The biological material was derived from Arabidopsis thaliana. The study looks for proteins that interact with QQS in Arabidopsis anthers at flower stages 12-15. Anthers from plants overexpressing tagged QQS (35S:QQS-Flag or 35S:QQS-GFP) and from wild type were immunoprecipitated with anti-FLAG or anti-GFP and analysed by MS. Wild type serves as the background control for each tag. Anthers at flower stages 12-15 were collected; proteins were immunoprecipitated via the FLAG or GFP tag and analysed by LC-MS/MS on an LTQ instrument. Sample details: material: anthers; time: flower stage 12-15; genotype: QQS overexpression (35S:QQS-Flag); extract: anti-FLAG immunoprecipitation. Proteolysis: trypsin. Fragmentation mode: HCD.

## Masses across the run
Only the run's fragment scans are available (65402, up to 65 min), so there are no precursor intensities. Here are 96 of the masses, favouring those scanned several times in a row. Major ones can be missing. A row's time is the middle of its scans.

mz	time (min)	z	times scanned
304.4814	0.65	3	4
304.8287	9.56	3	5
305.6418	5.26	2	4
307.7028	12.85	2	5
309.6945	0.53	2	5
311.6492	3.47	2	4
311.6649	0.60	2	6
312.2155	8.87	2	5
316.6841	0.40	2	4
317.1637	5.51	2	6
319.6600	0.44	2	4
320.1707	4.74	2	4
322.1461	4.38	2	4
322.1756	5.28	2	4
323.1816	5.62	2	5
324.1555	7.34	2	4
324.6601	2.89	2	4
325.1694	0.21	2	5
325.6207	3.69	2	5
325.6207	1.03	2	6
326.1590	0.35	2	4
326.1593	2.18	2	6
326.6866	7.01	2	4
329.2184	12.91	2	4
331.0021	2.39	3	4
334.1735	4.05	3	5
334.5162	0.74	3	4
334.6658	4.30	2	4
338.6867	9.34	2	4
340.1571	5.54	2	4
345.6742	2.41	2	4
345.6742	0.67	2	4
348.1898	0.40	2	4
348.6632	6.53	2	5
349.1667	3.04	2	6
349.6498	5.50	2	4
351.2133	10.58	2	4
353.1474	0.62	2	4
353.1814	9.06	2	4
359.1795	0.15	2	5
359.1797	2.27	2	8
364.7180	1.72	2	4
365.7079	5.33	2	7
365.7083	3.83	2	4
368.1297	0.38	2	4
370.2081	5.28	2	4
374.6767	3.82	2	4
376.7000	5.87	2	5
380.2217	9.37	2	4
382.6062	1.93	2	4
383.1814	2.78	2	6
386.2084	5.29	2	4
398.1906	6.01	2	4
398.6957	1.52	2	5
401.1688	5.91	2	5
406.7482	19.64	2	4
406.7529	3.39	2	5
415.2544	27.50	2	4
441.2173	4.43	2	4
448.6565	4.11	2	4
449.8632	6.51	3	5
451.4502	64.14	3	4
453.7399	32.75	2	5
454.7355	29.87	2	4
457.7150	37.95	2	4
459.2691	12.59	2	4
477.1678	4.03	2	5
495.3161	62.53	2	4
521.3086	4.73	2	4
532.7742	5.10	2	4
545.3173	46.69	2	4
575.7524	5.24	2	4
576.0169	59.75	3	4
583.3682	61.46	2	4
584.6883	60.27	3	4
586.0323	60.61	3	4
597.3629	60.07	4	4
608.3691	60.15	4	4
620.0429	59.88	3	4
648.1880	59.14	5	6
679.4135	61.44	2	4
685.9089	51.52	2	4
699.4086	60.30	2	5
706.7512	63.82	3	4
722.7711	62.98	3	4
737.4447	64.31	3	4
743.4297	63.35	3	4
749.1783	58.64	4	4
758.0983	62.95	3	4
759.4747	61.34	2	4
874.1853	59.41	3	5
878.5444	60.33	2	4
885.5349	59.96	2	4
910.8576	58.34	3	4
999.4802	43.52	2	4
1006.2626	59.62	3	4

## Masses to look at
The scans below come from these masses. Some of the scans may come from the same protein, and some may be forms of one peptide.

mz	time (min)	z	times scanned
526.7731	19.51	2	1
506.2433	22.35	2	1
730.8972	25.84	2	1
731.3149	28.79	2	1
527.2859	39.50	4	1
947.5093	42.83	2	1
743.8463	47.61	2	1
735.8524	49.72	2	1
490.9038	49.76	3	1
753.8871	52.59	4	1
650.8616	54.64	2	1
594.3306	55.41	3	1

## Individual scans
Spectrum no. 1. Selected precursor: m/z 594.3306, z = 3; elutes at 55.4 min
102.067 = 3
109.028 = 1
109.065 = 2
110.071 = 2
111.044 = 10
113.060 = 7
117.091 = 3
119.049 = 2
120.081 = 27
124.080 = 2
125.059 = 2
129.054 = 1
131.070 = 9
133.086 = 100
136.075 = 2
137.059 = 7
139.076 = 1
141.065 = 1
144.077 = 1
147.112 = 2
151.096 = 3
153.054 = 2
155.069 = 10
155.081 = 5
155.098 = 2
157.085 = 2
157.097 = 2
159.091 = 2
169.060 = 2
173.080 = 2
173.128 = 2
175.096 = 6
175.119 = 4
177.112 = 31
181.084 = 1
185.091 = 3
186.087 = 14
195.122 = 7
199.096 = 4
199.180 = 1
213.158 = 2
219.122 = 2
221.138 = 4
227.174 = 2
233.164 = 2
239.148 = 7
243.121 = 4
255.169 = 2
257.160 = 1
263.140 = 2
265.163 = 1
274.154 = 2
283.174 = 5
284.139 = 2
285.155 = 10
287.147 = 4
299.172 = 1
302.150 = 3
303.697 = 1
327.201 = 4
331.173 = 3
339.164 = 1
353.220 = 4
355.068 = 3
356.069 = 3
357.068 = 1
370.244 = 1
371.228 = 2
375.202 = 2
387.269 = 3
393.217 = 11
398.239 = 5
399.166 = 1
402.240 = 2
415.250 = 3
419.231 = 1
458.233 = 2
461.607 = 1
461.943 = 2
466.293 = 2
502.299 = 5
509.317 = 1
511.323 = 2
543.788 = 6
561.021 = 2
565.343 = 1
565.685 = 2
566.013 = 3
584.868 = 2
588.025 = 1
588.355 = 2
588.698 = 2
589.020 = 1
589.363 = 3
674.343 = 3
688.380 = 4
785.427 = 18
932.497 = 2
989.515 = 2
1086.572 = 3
Fragment annotation:
175.119: y1+ +R
387.269: y3+ +LV
502.299: y4+ +D
688.380: y5+ +W
785.427: y6+ +P
393.217: y6++
932.497: y7+ +F
989.515: y8+ +G
1086.572: y9+ +P
543.788: y9++
186.087: b2+ +AN
285.155: b3+ +V
398.239: b4+ +L
511.323: b5+ +L
370.244: y3-NH3+
458.233: y7-NH3++
169.060: b2-NH3+
257.160: a3+
302.150: internal PGF
327.201: internal NVL
339.164: internal PSPG
399.166: internal PWD
120.081: immonium F
159.091: immonium W
Proposed peptide: ANVLLPSPGFPWDLVR
How sure: 99%

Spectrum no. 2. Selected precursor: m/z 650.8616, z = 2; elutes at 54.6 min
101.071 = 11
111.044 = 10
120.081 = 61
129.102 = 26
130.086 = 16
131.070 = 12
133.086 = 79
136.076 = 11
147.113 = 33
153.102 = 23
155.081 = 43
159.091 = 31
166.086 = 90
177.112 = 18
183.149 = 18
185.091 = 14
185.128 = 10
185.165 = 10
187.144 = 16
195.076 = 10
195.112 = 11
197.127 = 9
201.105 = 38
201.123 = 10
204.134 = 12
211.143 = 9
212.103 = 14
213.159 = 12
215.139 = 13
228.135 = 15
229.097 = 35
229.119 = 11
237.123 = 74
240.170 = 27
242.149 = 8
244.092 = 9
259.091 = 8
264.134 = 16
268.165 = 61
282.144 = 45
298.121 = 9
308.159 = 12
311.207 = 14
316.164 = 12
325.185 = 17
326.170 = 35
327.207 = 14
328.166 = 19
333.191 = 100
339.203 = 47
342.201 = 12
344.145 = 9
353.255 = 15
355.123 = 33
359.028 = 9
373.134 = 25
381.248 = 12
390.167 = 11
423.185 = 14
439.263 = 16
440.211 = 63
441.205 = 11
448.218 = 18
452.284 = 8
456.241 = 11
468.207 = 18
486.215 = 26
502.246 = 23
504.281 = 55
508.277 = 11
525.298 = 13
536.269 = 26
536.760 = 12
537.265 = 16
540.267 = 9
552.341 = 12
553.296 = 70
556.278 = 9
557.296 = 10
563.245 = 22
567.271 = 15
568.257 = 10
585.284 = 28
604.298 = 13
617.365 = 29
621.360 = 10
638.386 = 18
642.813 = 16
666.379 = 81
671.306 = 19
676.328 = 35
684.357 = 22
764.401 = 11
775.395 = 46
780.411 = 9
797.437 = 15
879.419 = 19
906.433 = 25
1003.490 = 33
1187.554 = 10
Fragment annotation:
166.086: y1+ +F
237.123: y2+ +A
504.281: y5+ +PGI
617.365: y6+ +L
259.091: b2+ +EE
373.134: b3+ +N
486.215: b4+ +L
585.284: b5+ +V
684.357: b6+ +V
797.437: b7+ +L
355.123: b3-H2O+
468.207: b4-H2O+
567.271: b5-H2O+
568.257: b5-NH3+
780.411: b7-NH3+
242.149: internal GIA
268.165: internal LPG
339.203: internal PGIA
381.248: internal LPGI
456.241: internal ENLV
120.081: immonium F
Proposed peptide: EENLVVLPGIAF
How sure: 99%

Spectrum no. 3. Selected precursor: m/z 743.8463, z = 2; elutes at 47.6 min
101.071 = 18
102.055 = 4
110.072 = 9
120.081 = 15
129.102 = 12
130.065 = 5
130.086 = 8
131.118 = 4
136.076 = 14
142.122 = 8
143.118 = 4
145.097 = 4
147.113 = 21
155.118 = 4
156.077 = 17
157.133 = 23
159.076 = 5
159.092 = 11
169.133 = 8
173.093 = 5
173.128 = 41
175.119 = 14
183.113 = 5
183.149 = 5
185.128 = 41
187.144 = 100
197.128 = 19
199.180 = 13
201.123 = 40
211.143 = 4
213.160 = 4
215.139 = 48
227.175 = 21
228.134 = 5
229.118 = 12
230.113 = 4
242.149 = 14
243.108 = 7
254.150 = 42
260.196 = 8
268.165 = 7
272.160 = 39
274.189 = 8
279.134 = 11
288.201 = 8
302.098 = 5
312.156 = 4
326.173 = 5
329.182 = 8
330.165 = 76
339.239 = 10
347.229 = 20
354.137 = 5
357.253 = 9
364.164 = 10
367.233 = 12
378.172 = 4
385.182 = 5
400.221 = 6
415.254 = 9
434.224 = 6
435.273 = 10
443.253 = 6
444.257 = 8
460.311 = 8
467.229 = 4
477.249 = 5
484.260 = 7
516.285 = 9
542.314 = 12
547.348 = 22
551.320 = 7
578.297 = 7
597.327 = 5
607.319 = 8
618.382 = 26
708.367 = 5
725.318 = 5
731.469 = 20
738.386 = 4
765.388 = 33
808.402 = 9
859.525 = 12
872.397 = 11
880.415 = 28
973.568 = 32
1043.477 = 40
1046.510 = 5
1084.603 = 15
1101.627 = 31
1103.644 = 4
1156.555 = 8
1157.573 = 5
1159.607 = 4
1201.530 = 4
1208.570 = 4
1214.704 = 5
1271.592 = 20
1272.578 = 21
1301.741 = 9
Fragment annotation:
147.113: y1+ +K
364.164: y3+ +GC[+57.0215]
477.249: y4+ +L
578.297: y5+ +T
872.397: y7+ +FM[+15.9949]
1201.530: y10+ +DDV
215.139: b2+ +LT
129.102: y1-H2O+
130.086: y1-NH3+
808.402: y7-CH4SO+
197.128: b2-H2O+
268.165: b3-H2O+
187.144: a2+
302.098: internal ADD
120.081: immonium F
Proposed peptide: LTADDVFM[+15.9949]TLGC[+57.0215]K
How sure: 99%
Looks chimeric with: IASIQNQLASLSIK, charge 2, m/z 743.44; its peaks: b2+ 185.128, y2+ 260.196, b3+ 272.160, y3+ 347.229, y4+ 460.311, y5+ 547.348, y6+ 618.382, y7+ 731.469, y8+ 859.525, y9+ 973.568, y10+ 1101.627, y11+ 1214.704, y12+ 1301.741

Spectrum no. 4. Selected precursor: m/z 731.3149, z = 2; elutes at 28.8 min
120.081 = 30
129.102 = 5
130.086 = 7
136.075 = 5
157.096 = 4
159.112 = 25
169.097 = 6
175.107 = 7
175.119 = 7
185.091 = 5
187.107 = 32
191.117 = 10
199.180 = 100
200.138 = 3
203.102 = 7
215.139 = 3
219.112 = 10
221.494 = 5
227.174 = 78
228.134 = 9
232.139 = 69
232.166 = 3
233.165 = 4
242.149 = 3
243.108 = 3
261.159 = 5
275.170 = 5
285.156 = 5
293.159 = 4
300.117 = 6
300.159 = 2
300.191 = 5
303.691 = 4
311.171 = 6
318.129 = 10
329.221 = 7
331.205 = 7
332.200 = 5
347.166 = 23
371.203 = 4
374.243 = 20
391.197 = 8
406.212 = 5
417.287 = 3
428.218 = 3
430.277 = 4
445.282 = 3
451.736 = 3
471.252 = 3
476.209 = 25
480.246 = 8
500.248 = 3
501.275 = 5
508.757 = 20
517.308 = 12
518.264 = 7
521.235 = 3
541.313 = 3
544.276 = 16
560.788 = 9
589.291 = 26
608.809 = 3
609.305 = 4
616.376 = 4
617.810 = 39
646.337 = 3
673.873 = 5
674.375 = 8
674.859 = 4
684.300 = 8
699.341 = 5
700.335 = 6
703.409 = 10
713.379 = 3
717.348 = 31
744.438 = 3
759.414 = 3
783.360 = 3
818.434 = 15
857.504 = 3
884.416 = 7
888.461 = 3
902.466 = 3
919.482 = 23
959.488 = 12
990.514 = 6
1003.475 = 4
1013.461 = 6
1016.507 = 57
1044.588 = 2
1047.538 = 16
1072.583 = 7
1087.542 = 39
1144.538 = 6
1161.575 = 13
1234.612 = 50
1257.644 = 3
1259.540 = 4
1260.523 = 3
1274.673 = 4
Fragment annotation:
275.170: y3+ +GAK
406.212: y4+ +M
521.235: y5+ +D
684.300: y6+ +Y
783.360: y7+ +V
884.416: y8+ +T
1013.461: y9+ +E
1259.540: y11+ +DM
203.102: b2+ +TT
318.129: b3+ +D
129.102: y1-H2O+
130.086: y1-NH3+
200.138: y2-H2O+
185.091: b2-H2O+
300.117: b3-H2O+
175.107: a2+
136.075: immonium Y
Proposed peptide: TTDMETVYDMGAK
How sure: 90%

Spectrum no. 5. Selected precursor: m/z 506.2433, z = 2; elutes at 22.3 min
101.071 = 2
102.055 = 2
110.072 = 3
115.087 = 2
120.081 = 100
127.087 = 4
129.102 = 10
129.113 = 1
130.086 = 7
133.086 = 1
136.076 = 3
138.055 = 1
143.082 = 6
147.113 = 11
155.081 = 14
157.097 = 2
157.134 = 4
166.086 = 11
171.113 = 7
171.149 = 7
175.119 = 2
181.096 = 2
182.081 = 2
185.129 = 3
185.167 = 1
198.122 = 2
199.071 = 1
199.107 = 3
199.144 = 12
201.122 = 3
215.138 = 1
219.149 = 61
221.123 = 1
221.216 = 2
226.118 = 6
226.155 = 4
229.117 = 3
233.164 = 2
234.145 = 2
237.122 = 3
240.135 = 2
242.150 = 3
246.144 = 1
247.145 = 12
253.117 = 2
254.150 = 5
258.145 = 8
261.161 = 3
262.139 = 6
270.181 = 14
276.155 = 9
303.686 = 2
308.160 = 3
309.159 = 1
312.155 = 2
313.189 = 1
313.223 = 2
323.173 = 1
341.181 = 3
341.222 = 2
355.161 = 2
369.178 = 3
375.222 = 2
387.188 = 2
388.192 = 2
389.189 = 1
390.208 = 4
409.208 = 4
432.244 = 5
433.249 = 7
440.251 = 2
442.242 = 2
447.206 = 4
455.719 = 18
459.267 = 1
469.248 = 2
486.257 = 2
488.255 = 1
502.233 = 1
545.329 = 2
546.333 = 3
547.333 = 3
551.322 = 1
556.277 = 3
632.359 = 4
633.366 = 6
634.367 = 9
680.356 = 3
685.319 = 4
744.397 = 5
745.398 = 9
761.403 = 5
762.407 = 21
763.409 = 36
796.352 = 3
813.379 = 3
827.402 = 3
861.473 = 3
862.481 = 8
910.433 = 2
Fragment annotation:
147.113: y1+ +K
262.139: y2+ +D
409.208: y3+ +F
556.277: y4+ +F
685.319: y5+ +E
813.379: y6+ +Q
910.433: y7+ +P
455.719: y7++
199.107: b2+ +TP
129.102: y1-H2O+
130.086: y1-NH3+
796.352: y6-NH3+
447.206: y7-NH3++
181.096: b2-H2O+
309.159: b3-H2O+
171.113: a2+
355.161: internal PQE
502.233: internal PQEF
101.071: immonium Q
102.055: immonium E
120.081: immonium F
Proposed peptide: TPQEFFDK
How sure: 99%

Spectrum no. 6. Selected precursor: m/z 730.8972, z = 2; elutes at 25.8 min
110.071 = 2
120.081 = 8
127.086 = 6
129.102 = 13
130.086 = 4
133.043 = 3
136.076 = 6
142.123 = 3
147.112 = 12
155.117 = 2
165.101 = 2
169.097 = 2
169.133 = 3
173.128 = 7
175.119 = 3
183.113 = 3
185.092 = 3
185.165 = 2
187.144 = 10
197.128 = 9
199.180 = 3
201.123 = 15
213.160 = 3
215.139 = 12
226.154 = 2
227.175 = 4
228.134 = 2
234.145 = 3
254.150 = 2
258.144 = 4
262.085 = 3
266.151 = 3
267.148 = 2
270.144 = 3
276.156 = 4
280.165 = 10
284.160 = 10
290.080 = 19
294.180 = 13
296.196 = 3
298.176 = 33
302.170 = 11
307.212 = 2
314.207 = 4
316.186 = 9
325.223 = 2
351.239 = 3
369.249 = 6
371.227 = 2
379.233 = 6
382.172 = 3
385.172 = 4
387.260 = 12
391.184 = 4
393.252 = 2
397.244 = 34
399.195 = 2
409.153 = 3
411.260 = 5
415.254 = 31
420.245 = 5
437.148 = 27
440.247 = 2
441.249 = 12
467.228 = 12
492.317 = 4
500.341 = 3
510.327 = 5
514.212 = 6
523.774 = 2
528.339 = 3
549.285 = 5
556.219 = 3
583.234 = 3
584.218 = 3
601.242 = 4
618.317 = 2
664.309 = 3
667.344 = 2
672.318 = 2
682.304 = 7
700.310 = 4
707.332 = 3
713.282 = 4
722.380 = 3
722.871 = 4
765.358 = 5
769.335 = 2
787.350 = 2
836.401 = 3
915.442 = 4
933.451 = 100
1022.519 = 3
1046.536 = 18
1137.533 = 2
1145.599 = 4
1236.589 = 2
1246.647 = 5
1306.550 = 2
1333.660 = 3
Fragment annotation:
147.112: y1+ +K
234.145: y2+ +S
420.245: y4+ +SV
549.285: y5+ +E
664.309: y6+ +D
765.358: y7+ +T
836.401: y8+ +A
933.451: y9+ +P
467.228: y9++
1046.536: y10+ +I
523.774: y10++
1145.599: y11+ +V
1246.647: y12+ +T
215.139: b2+ +IT
316.186: b3+ +T
415.254: b4+ +V
528.339: b5+ +I
129.102: y1-H2O+
130.086: y1-NH3+
915.442: y9-H2O+
197.128: b2-H2O+
298.176: b3-H2O+
397.244: b4-H2O+
510.327: b5-H2O+
187.144: a2+
387.260: a4+
500.341: a5+
722.380: parent-NH3++
169.097: internal PA
173.128: internal TV-CO
183.113: internal TV-H2O
185.165: internal VI-CO
201.123: internal TV
213.160: internal VI
270.144: internal PAT
284.160: internal TTV-H2O
296.196: internal TVI-H2O
302.170: internal TTV
314.207: internal TVI
385.172: internal PATD
411.260: internal TVIP
514.212: internal PATDE
601.242: internal PATDES
Proposed peptide: ITTVIPATDESVSK
How sure: 99%

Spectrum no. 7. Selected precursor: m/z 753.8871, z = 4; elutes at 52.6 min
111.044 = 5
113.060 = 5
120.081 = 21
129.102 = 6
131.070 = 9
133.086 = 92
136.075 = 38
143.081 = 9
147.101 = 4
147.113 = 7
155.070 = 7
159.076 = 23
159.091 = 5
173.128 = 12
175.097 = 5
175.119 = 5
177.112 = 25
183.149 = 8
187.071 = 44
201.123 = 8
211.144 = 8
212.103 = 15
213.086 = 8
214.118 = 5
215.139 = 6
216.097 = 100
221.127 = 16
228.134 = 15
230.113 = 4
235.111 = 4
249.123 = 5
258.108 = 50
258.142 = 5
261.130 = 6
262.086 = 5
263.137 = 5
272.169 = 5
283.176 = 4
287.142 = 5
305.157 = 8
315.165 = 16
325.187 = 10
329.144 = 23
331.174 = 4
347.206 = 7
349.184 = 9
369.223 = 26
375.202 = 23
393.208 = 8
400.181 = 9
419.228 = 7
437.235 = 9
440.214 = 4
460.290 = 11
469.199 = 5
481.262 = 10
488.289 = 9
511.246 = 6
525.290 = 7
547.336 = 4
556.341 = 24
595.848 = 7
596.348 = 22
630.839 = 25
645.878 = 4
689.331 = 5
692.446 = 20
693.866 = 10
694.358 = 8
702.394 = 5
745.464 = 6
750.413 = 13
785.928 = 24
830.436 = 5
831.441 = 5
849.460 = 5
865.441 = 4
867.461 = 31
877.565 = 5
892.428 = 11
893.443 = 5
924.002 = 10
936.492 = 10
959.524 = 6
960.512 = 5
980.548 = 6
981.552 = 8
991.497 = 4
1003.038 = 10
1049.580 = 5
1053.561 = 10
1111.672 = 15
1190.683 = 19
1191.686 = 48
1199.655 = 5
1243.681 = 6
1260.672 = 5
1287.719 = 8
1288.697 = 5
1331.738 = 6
Fragment annotation:
175.119: y1+ +R
272.169: y2+ +P
369.223: y3+ +P
692.446: y6+ +PIL
877.565: y8+ +GK
1111.672: y10+ +PH
556.341: y10++
693.866: y12++ +C[+57.0215]D
750.413: y13++ +L
785.928: y14++ +A
867.461: y15++ +Y
924.002: y16++ +L
959.524: y17++ +A
1003.038: y18++ +S
1053.561: y19++ +T
187.071: b2+ +DA
258.108: b3+ +A
329.144: b4+ +A
400.181: b5+ +A
469.199: b6-H2O+
159.076: a2+
230.113: a3+
214.118: internal AAA
258.142: internal SLG
283.176: internal GKP
419.228: internal ALYA
136.075: immonium Y
Proposed peptide: DAAAASLGSYTSALYALC[+57.0215]DPHGKPILPPR
How sure: 99%

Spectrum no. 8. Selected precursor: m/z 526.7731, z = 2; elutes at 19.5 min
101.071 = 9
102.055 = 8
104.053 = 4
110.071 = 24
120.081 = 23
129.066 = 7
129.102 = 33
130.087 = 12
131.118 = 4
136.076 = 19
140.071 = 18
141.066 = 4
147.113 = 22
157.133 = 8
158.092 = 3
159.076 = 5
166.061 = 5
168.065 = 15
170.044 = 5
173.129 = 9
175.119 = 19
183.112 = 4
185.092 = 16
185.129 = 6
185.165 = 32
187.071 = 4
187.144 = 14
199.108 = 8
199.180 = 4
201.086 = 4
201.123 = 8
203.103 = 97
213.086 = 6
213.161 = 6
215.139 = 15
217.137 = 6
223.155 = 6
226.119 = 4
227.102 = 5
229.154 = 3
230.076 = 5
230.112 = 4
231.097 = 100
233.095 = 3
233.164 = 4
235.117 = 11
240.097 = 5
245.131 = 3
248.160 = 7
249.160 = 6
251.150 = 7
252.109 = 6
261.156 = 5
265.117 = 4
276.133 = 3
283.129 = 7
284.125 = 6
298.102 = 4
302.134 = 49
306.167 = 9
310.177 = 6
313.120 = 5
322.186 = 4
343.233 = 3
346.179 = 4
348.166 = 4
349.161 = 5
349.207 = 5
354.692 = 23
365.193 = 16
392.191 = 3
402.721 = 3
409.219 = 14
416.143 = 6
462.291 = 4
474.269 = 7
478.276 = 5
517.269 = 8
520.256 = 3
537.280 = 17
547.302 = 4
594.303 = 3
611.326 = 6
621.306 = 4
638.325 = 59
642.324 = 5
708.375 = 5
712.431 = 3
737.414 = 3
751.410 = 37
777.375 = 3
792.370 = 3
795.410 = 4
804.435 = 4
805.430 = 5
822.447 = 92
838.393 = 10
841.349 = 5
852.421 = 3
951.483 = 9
Fragment annotation:
175.119: y1+ +R
322.186: y2+ +F
409.219: y3+ +S
537.280: y4+ +Q
638.325: y5+ +T
751.410: y6+ +L
822.447: y7+ +A
951.483: y8+ +E
231.097: b2+ +TE
302.134: b3+ +A
158.092: y1-NH3+
392.191: y3-NH3+
520.256: y4-NH3+
804.435: y7-H2O+
402.721: y7-H2O++
213.086: b2-H2O+
284.125: b3-H2O+
203.103: a2+
157.133: internal AL-CO
185.129: internal AL
187.144: internal LT-CO
201.086: internal EA
215.139: internal LT
230.112: internal TQ
101.071: immonium Q
102.055: immonium E
120.081: immonium F
Proposed peptide: TEALTQSFR
How sure: 99%

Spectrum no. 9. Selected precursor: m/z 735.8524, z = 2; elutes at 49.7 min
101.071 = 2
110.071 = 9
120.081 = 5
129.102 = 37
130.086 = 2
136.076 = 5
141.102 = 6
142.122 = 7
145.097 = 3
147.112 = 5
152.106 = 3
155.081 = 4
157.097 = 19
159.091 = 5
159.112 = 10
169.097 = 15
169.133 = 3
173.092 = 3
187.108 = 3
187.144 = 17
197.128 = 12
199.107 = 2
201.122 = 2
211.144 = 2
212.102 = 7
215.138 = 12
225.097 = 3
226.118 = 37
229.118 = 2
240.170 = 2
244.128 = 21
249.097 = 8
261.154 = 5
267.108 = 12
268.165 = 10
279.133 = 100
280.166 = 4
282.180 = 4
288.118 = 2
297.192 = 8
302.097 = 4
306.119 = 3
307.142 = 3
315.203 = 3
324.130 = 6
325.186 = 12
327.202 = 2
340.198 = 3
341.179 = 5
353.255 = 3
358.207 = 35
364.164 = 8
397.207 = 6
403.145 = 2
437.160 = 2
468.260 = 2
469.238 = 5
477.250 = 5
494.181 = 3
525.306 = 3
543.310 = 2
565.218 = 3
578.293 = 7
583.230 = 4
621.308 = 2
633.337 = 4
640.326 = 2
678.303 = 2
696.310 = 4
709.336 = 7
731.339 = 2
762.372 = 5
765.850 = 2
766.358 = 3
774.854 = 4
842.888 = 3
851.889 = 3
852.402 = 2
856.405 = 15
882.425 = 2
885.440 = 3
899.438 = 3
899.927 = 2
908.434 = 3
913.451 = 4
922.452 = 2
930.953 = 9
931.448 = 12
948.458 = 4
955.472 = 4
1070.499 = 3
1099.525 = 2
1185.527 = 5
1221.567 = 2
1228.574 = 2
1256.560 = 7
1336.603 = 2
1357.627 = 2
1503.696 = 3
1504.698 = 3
Relative to scan 3, this peptide measures about 15.99 Da lighter. Shared peaks include scan 3's b2+, y1+, y3+, y4+ and y5+. Shifted by that mass: that scan's y7+ to 856.405, y10+ to 1185.527.
Fragment annotation:
147.112: y1+ +K
307.142: y2+ +C[+57.0215]
364.164: y3+ +G
477.250: y4+ +L
578.293: y5+ +T
709.336: y6+ +M
856.405: y7+ +F
955.472: y8+ +V
1070.499: y9+ +D
1185.527: y10+ +D
1256.560: y11+ +A
215.138: b2+ +LT
762.372: b7+
129.102: y1-H2O+
130.086: y1-NH3+
469.238: y8-H2O++
197.128: b2-H2O+
268.165: b3-H2O+
187.144: a2+
288.118: internal TAD
302.097: internal ADD
403.145: internal TADD
120.081: immonium F
Proposed peptide: LTADDVFMTLGC[+57.0215]K
How sure: 99%
Looks chimeric with: GVSVPALDKDC[+57.0215]LWEFQPNK, charge 3, m/z 735.03; its peaks: b2+ 157.097, b3+ 244.128, y2+ 261.154, y3+ 358.207, y5+ 633.337, y7+ 948.458, y9+ 1221.567, y10+ 1336.603

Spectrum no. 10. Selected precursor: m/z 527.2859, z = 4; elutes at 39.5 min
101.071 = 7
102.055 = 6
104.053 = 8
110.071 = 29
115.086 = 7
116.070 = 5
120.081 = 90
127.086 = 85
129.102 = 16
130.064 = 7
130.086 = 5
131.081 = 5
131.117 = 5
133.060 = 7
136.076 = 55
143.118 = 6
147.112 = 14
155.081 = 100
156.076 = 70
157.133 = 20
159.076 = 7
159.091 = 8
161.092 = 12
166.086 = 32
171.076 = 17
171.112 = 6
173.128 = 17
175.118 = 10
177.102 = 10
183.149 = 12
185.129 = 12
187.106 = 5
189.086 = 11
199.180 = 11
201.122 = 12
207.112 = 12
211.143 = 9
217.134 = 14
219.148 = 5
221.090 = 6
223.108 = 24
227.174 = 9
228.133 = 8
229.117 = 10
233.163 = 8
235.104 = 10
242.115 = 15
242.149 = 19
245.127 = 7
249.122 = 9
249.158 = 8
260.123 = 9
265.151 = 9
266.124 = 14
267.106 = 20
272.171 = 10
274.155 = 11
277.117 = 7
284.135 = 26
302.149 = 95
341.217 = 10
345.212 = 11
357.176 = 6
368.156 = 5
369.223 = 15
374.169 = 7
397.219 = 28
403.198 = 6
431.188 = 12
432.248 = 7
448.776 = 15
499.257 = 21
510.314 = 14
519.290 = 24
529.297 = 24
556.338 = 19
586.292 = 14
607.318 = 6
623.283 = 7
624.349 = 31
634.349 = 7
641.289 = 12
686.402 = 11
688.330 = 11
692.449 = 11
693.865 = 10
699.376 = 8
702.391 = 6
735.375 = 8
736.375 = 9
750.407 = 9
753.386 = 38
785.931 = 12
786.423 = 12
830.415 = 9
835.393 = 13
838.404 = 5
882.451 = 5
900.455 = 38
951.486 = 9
Relative to scan 7, this peptide measures about 906.40 Da lighter. Shared peaks include that scan's y1+, y2+, y3+, y6+, y10++, y12++, y13++ and y14++.
Fragment annotation:
175.118: y1+ +R
272.171: y2+ +P
369.223: y3+ +P
692.449: y6+ +PIL
556.338: y10++
693.865: y12++ +C[+57.0215]D
750.407: y13++ +L
785.931: y14++ +A
189.086: b2+ +TS
260.123: b3+ +A
171.076: b2-H2O+
242.115: b3-H2O+
161.092: a2+
110.071: immonium H
136.076: immonium Y
Proposed peptide: TSALYALC[+57.0215]DPHGKPILPPR
How sure: 95%

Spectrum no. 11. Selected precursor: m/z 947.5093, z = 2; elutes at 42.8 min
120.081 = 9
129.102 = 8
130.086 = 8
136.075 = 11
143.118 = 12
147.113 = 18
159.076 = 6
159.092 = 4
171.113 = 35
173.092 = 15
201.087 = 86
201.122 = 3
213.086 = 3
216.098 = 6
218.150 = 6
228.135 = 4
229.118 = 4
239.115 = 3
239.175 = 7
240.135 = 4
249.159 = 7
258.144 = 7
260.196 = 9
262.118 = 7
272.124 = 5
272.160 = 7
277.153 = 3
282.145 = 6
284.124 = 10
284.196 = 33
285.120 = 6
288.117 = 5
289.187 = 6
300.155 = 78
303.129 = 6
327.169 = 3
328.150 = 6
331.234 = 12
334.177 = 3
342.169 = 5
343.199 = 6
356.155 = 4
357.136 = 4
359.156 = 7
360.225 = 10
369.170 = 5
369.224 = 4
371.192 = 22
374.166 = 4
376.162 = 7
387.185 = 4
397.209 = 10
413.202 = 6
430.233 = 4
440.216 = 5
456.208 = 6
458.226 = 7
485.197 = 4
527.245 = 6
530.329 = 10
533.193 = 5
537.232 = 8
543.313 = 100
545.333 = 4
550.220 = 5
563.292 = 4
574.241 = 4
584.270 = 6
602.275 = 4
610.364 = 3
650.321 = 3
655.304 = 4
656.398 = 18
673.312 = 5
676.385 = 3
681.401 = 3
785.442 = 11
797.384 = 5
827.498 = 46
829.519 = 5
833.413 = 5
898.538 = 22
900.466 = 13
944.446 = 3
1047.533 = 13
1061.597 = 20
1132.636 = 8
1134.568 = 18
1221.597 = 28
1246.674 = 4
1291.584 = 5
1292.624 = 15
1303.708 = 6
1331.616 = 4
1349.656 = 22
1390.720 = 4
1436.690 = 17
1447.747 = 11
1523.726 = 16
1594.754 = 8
Fragment annotation:
147.113: y1+ +K
218.150: y2+ +A
289.187: y3+ +A
360.225: y4+ +A
530.329: y6+ +GL
827.498: y9+ +PSL
898.538: y10+ +A
1061.597: y11+ +Y
1132.636: y12+ +A
1246.674: y13+ +N
1303.708: y14+ +G
1390.720: y15+ +S
1447.747: y16+ +G
171.113: b2+ +AV
284.196: b3+ +L
833.413: b9+
129.102: y1-H2O+
130.086: y1-NH3+
201.122: y2-NH3+
272.160: y3-NH3+
343.199: y4-NH3+
143.118: a2+
240.135: internal SLG-H2O
258.144: internal SLG
334.177: internal LYG
136.075: immonium Y
Proposed peptide: AVLYGSGNAYAPSLGLAAAK
How sure: 99%
Looks chimeric with: AEVASSGASSFDELPDALK, charge 2, m/z 947.46; its peaks: b2+ 201.087, y2+ 260.196, b3+ 300.155, y3+ 331.234, b4+ 371.192, b5+ 458.226, y5+ 543.313, b7+ 602.275, y6+ 656.398, b8+ 673.312, y7+ 785.442, y8+ 900.466, y9+ 1047.533, y10+ 1134.568, y11+ 1221.597, y13+ 1349.656, y14+ 1436.690, y15+ 1523.726, y16+ 1594.754

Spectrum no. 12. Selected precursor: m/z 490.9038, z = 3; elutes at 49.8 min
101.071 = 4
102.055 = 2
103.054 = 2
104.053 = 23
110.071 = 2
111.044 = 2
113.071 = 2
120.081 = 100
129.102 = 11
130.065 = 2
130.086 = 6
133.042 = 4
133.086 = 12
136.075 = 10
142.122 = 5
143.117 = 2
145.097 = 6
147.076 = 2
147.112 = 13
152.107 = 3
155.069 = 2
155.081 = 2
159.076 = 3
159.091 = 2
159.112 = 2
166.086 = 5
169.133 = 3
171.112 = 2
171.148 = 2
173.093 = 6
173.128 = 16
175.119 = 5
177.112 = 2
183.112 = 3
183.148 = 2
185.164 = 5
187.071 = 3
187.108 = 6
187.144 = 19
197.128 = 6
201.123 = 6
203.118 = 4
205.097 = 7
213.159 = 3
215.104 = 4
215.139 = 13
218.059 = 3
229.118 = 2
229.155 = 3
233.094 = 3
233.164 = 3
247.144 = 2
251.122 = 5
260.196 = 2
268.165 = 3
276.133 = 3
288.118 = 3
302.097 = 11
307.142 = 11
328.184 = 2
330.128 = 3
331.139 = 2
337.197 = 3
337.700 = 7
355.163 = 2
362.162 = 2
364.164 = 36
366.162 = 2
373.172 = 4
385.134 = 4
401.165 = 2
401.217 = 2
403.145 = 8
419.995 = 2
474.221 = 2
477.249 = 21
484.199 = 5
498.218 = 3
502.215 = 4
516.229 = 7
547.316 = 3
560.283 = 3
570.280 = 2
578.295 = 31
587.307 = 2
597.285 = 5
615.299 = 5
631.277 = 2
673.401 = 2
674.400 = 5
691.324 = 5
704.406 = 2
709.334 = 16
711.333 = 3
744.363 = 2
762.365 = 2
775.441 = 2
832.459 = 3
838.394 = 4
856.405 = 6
The same neutral mass as scan 9, at another charge and at about the same time. Recurring here: that scan's b7+, y1+, y2+, y3+, y4+, y5+, y6+ and y7+.
Fragment annotation:
147.112: y1+ +K
307.142: y2+ +C[+57.0215]
364.164: y3+ +G
477.249: y4+ +L
578.295: y5+ +T
709.334: y6+ +M
856.405: y7+ +F
215.139: b2+ +LT
516.229: b5+ +ADD
615.299: b6+ +V
762.365: b7+ +F
129.102: y1-H2O+
130.086: y1-NH3+
560.283: y5-H2O+
691.324: y6-H2O+
838.394: y7-H2O+
197.128: b2-H2O+
268.165: b3-H2O+
498.218: b5-H2O+
597.285: b6-H2O+
187.144: a2+
587.307: a6+
143.117: internal LG-CO
145.097: internal TA-CO
155.081: internal TA-H2O
159.076: internal AD-CO
171.112: internal LG
173.093: internal TA
187.071: internal AD
187.108: internal DV-CO
215.104: internal DV
218.059: internal GC[+57.0215]
233.094: internal MT
247.144: internal VF
288.118: internal TAD
302.097: internal ADD
330.128: internal DDV
401.165: internal ADDV
403.145: internal TADD
104.053: immonium M
120.081: immonium F
133.042: immonium C(cam)
Proposed peptide: LTADDVFMTLGC[+57.0215]K
How sure: 99%

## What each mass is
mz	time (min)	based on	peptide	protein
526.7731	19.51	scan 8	TEALTQSFR	RuvB-like helicase (A0A654GEZ2)
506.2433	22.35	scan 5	TPQEFFDK	CORI3
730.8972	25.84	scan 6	ITTVIPATDESVSK	AHASS1
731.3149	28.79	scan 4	TTDMETVYDMGAK	RuvB-like helicase (A0A654GEZ2)
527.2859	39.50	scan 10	TSALYALC[+57.0215]DPHGKPILPPR	CORI3
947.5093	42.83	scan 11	AVLYGSGNAYAPSLGLAAAK	CORI3
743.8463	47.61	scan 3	LTADDVFM[+15.9949]TLGC[+57.0215]K	CORI3
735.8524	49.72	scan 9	LTADDVFMTLGC[+57.0215]K	CORI3
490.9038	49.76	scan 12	LTADDVFMTLGC[+57.0215]K	CORI3
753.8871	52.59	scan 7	DAAAASLGSYTSALYALC[+57.0215]DPHGKPILPPR	CORI3
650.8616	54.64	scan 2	EENLVVLPGIAF	CORI3 (or a close relative)
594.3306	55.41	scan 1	ANVLLPSPGFPWDLVR	CORI3

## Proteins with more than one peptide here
- Scans 1, 2, 3, 5, 7, 9, 10, 11 and 12: 7 peptides of Cystine lyase CORI3 (CORI3, Q9SUR6). These scans cover residues 19-47, 64-83, 98-110, 125-140, 300-307 and 366-377 of its 422 residues. 1 of the peptides could also come from a close relative.
- Scans 4 and 8: 2 peptides of RuvB-like helicase (AN1_LOCUS27104, A0A654GEZ2). These scans cover residues 112-120 and 162-174 of its 469 residues.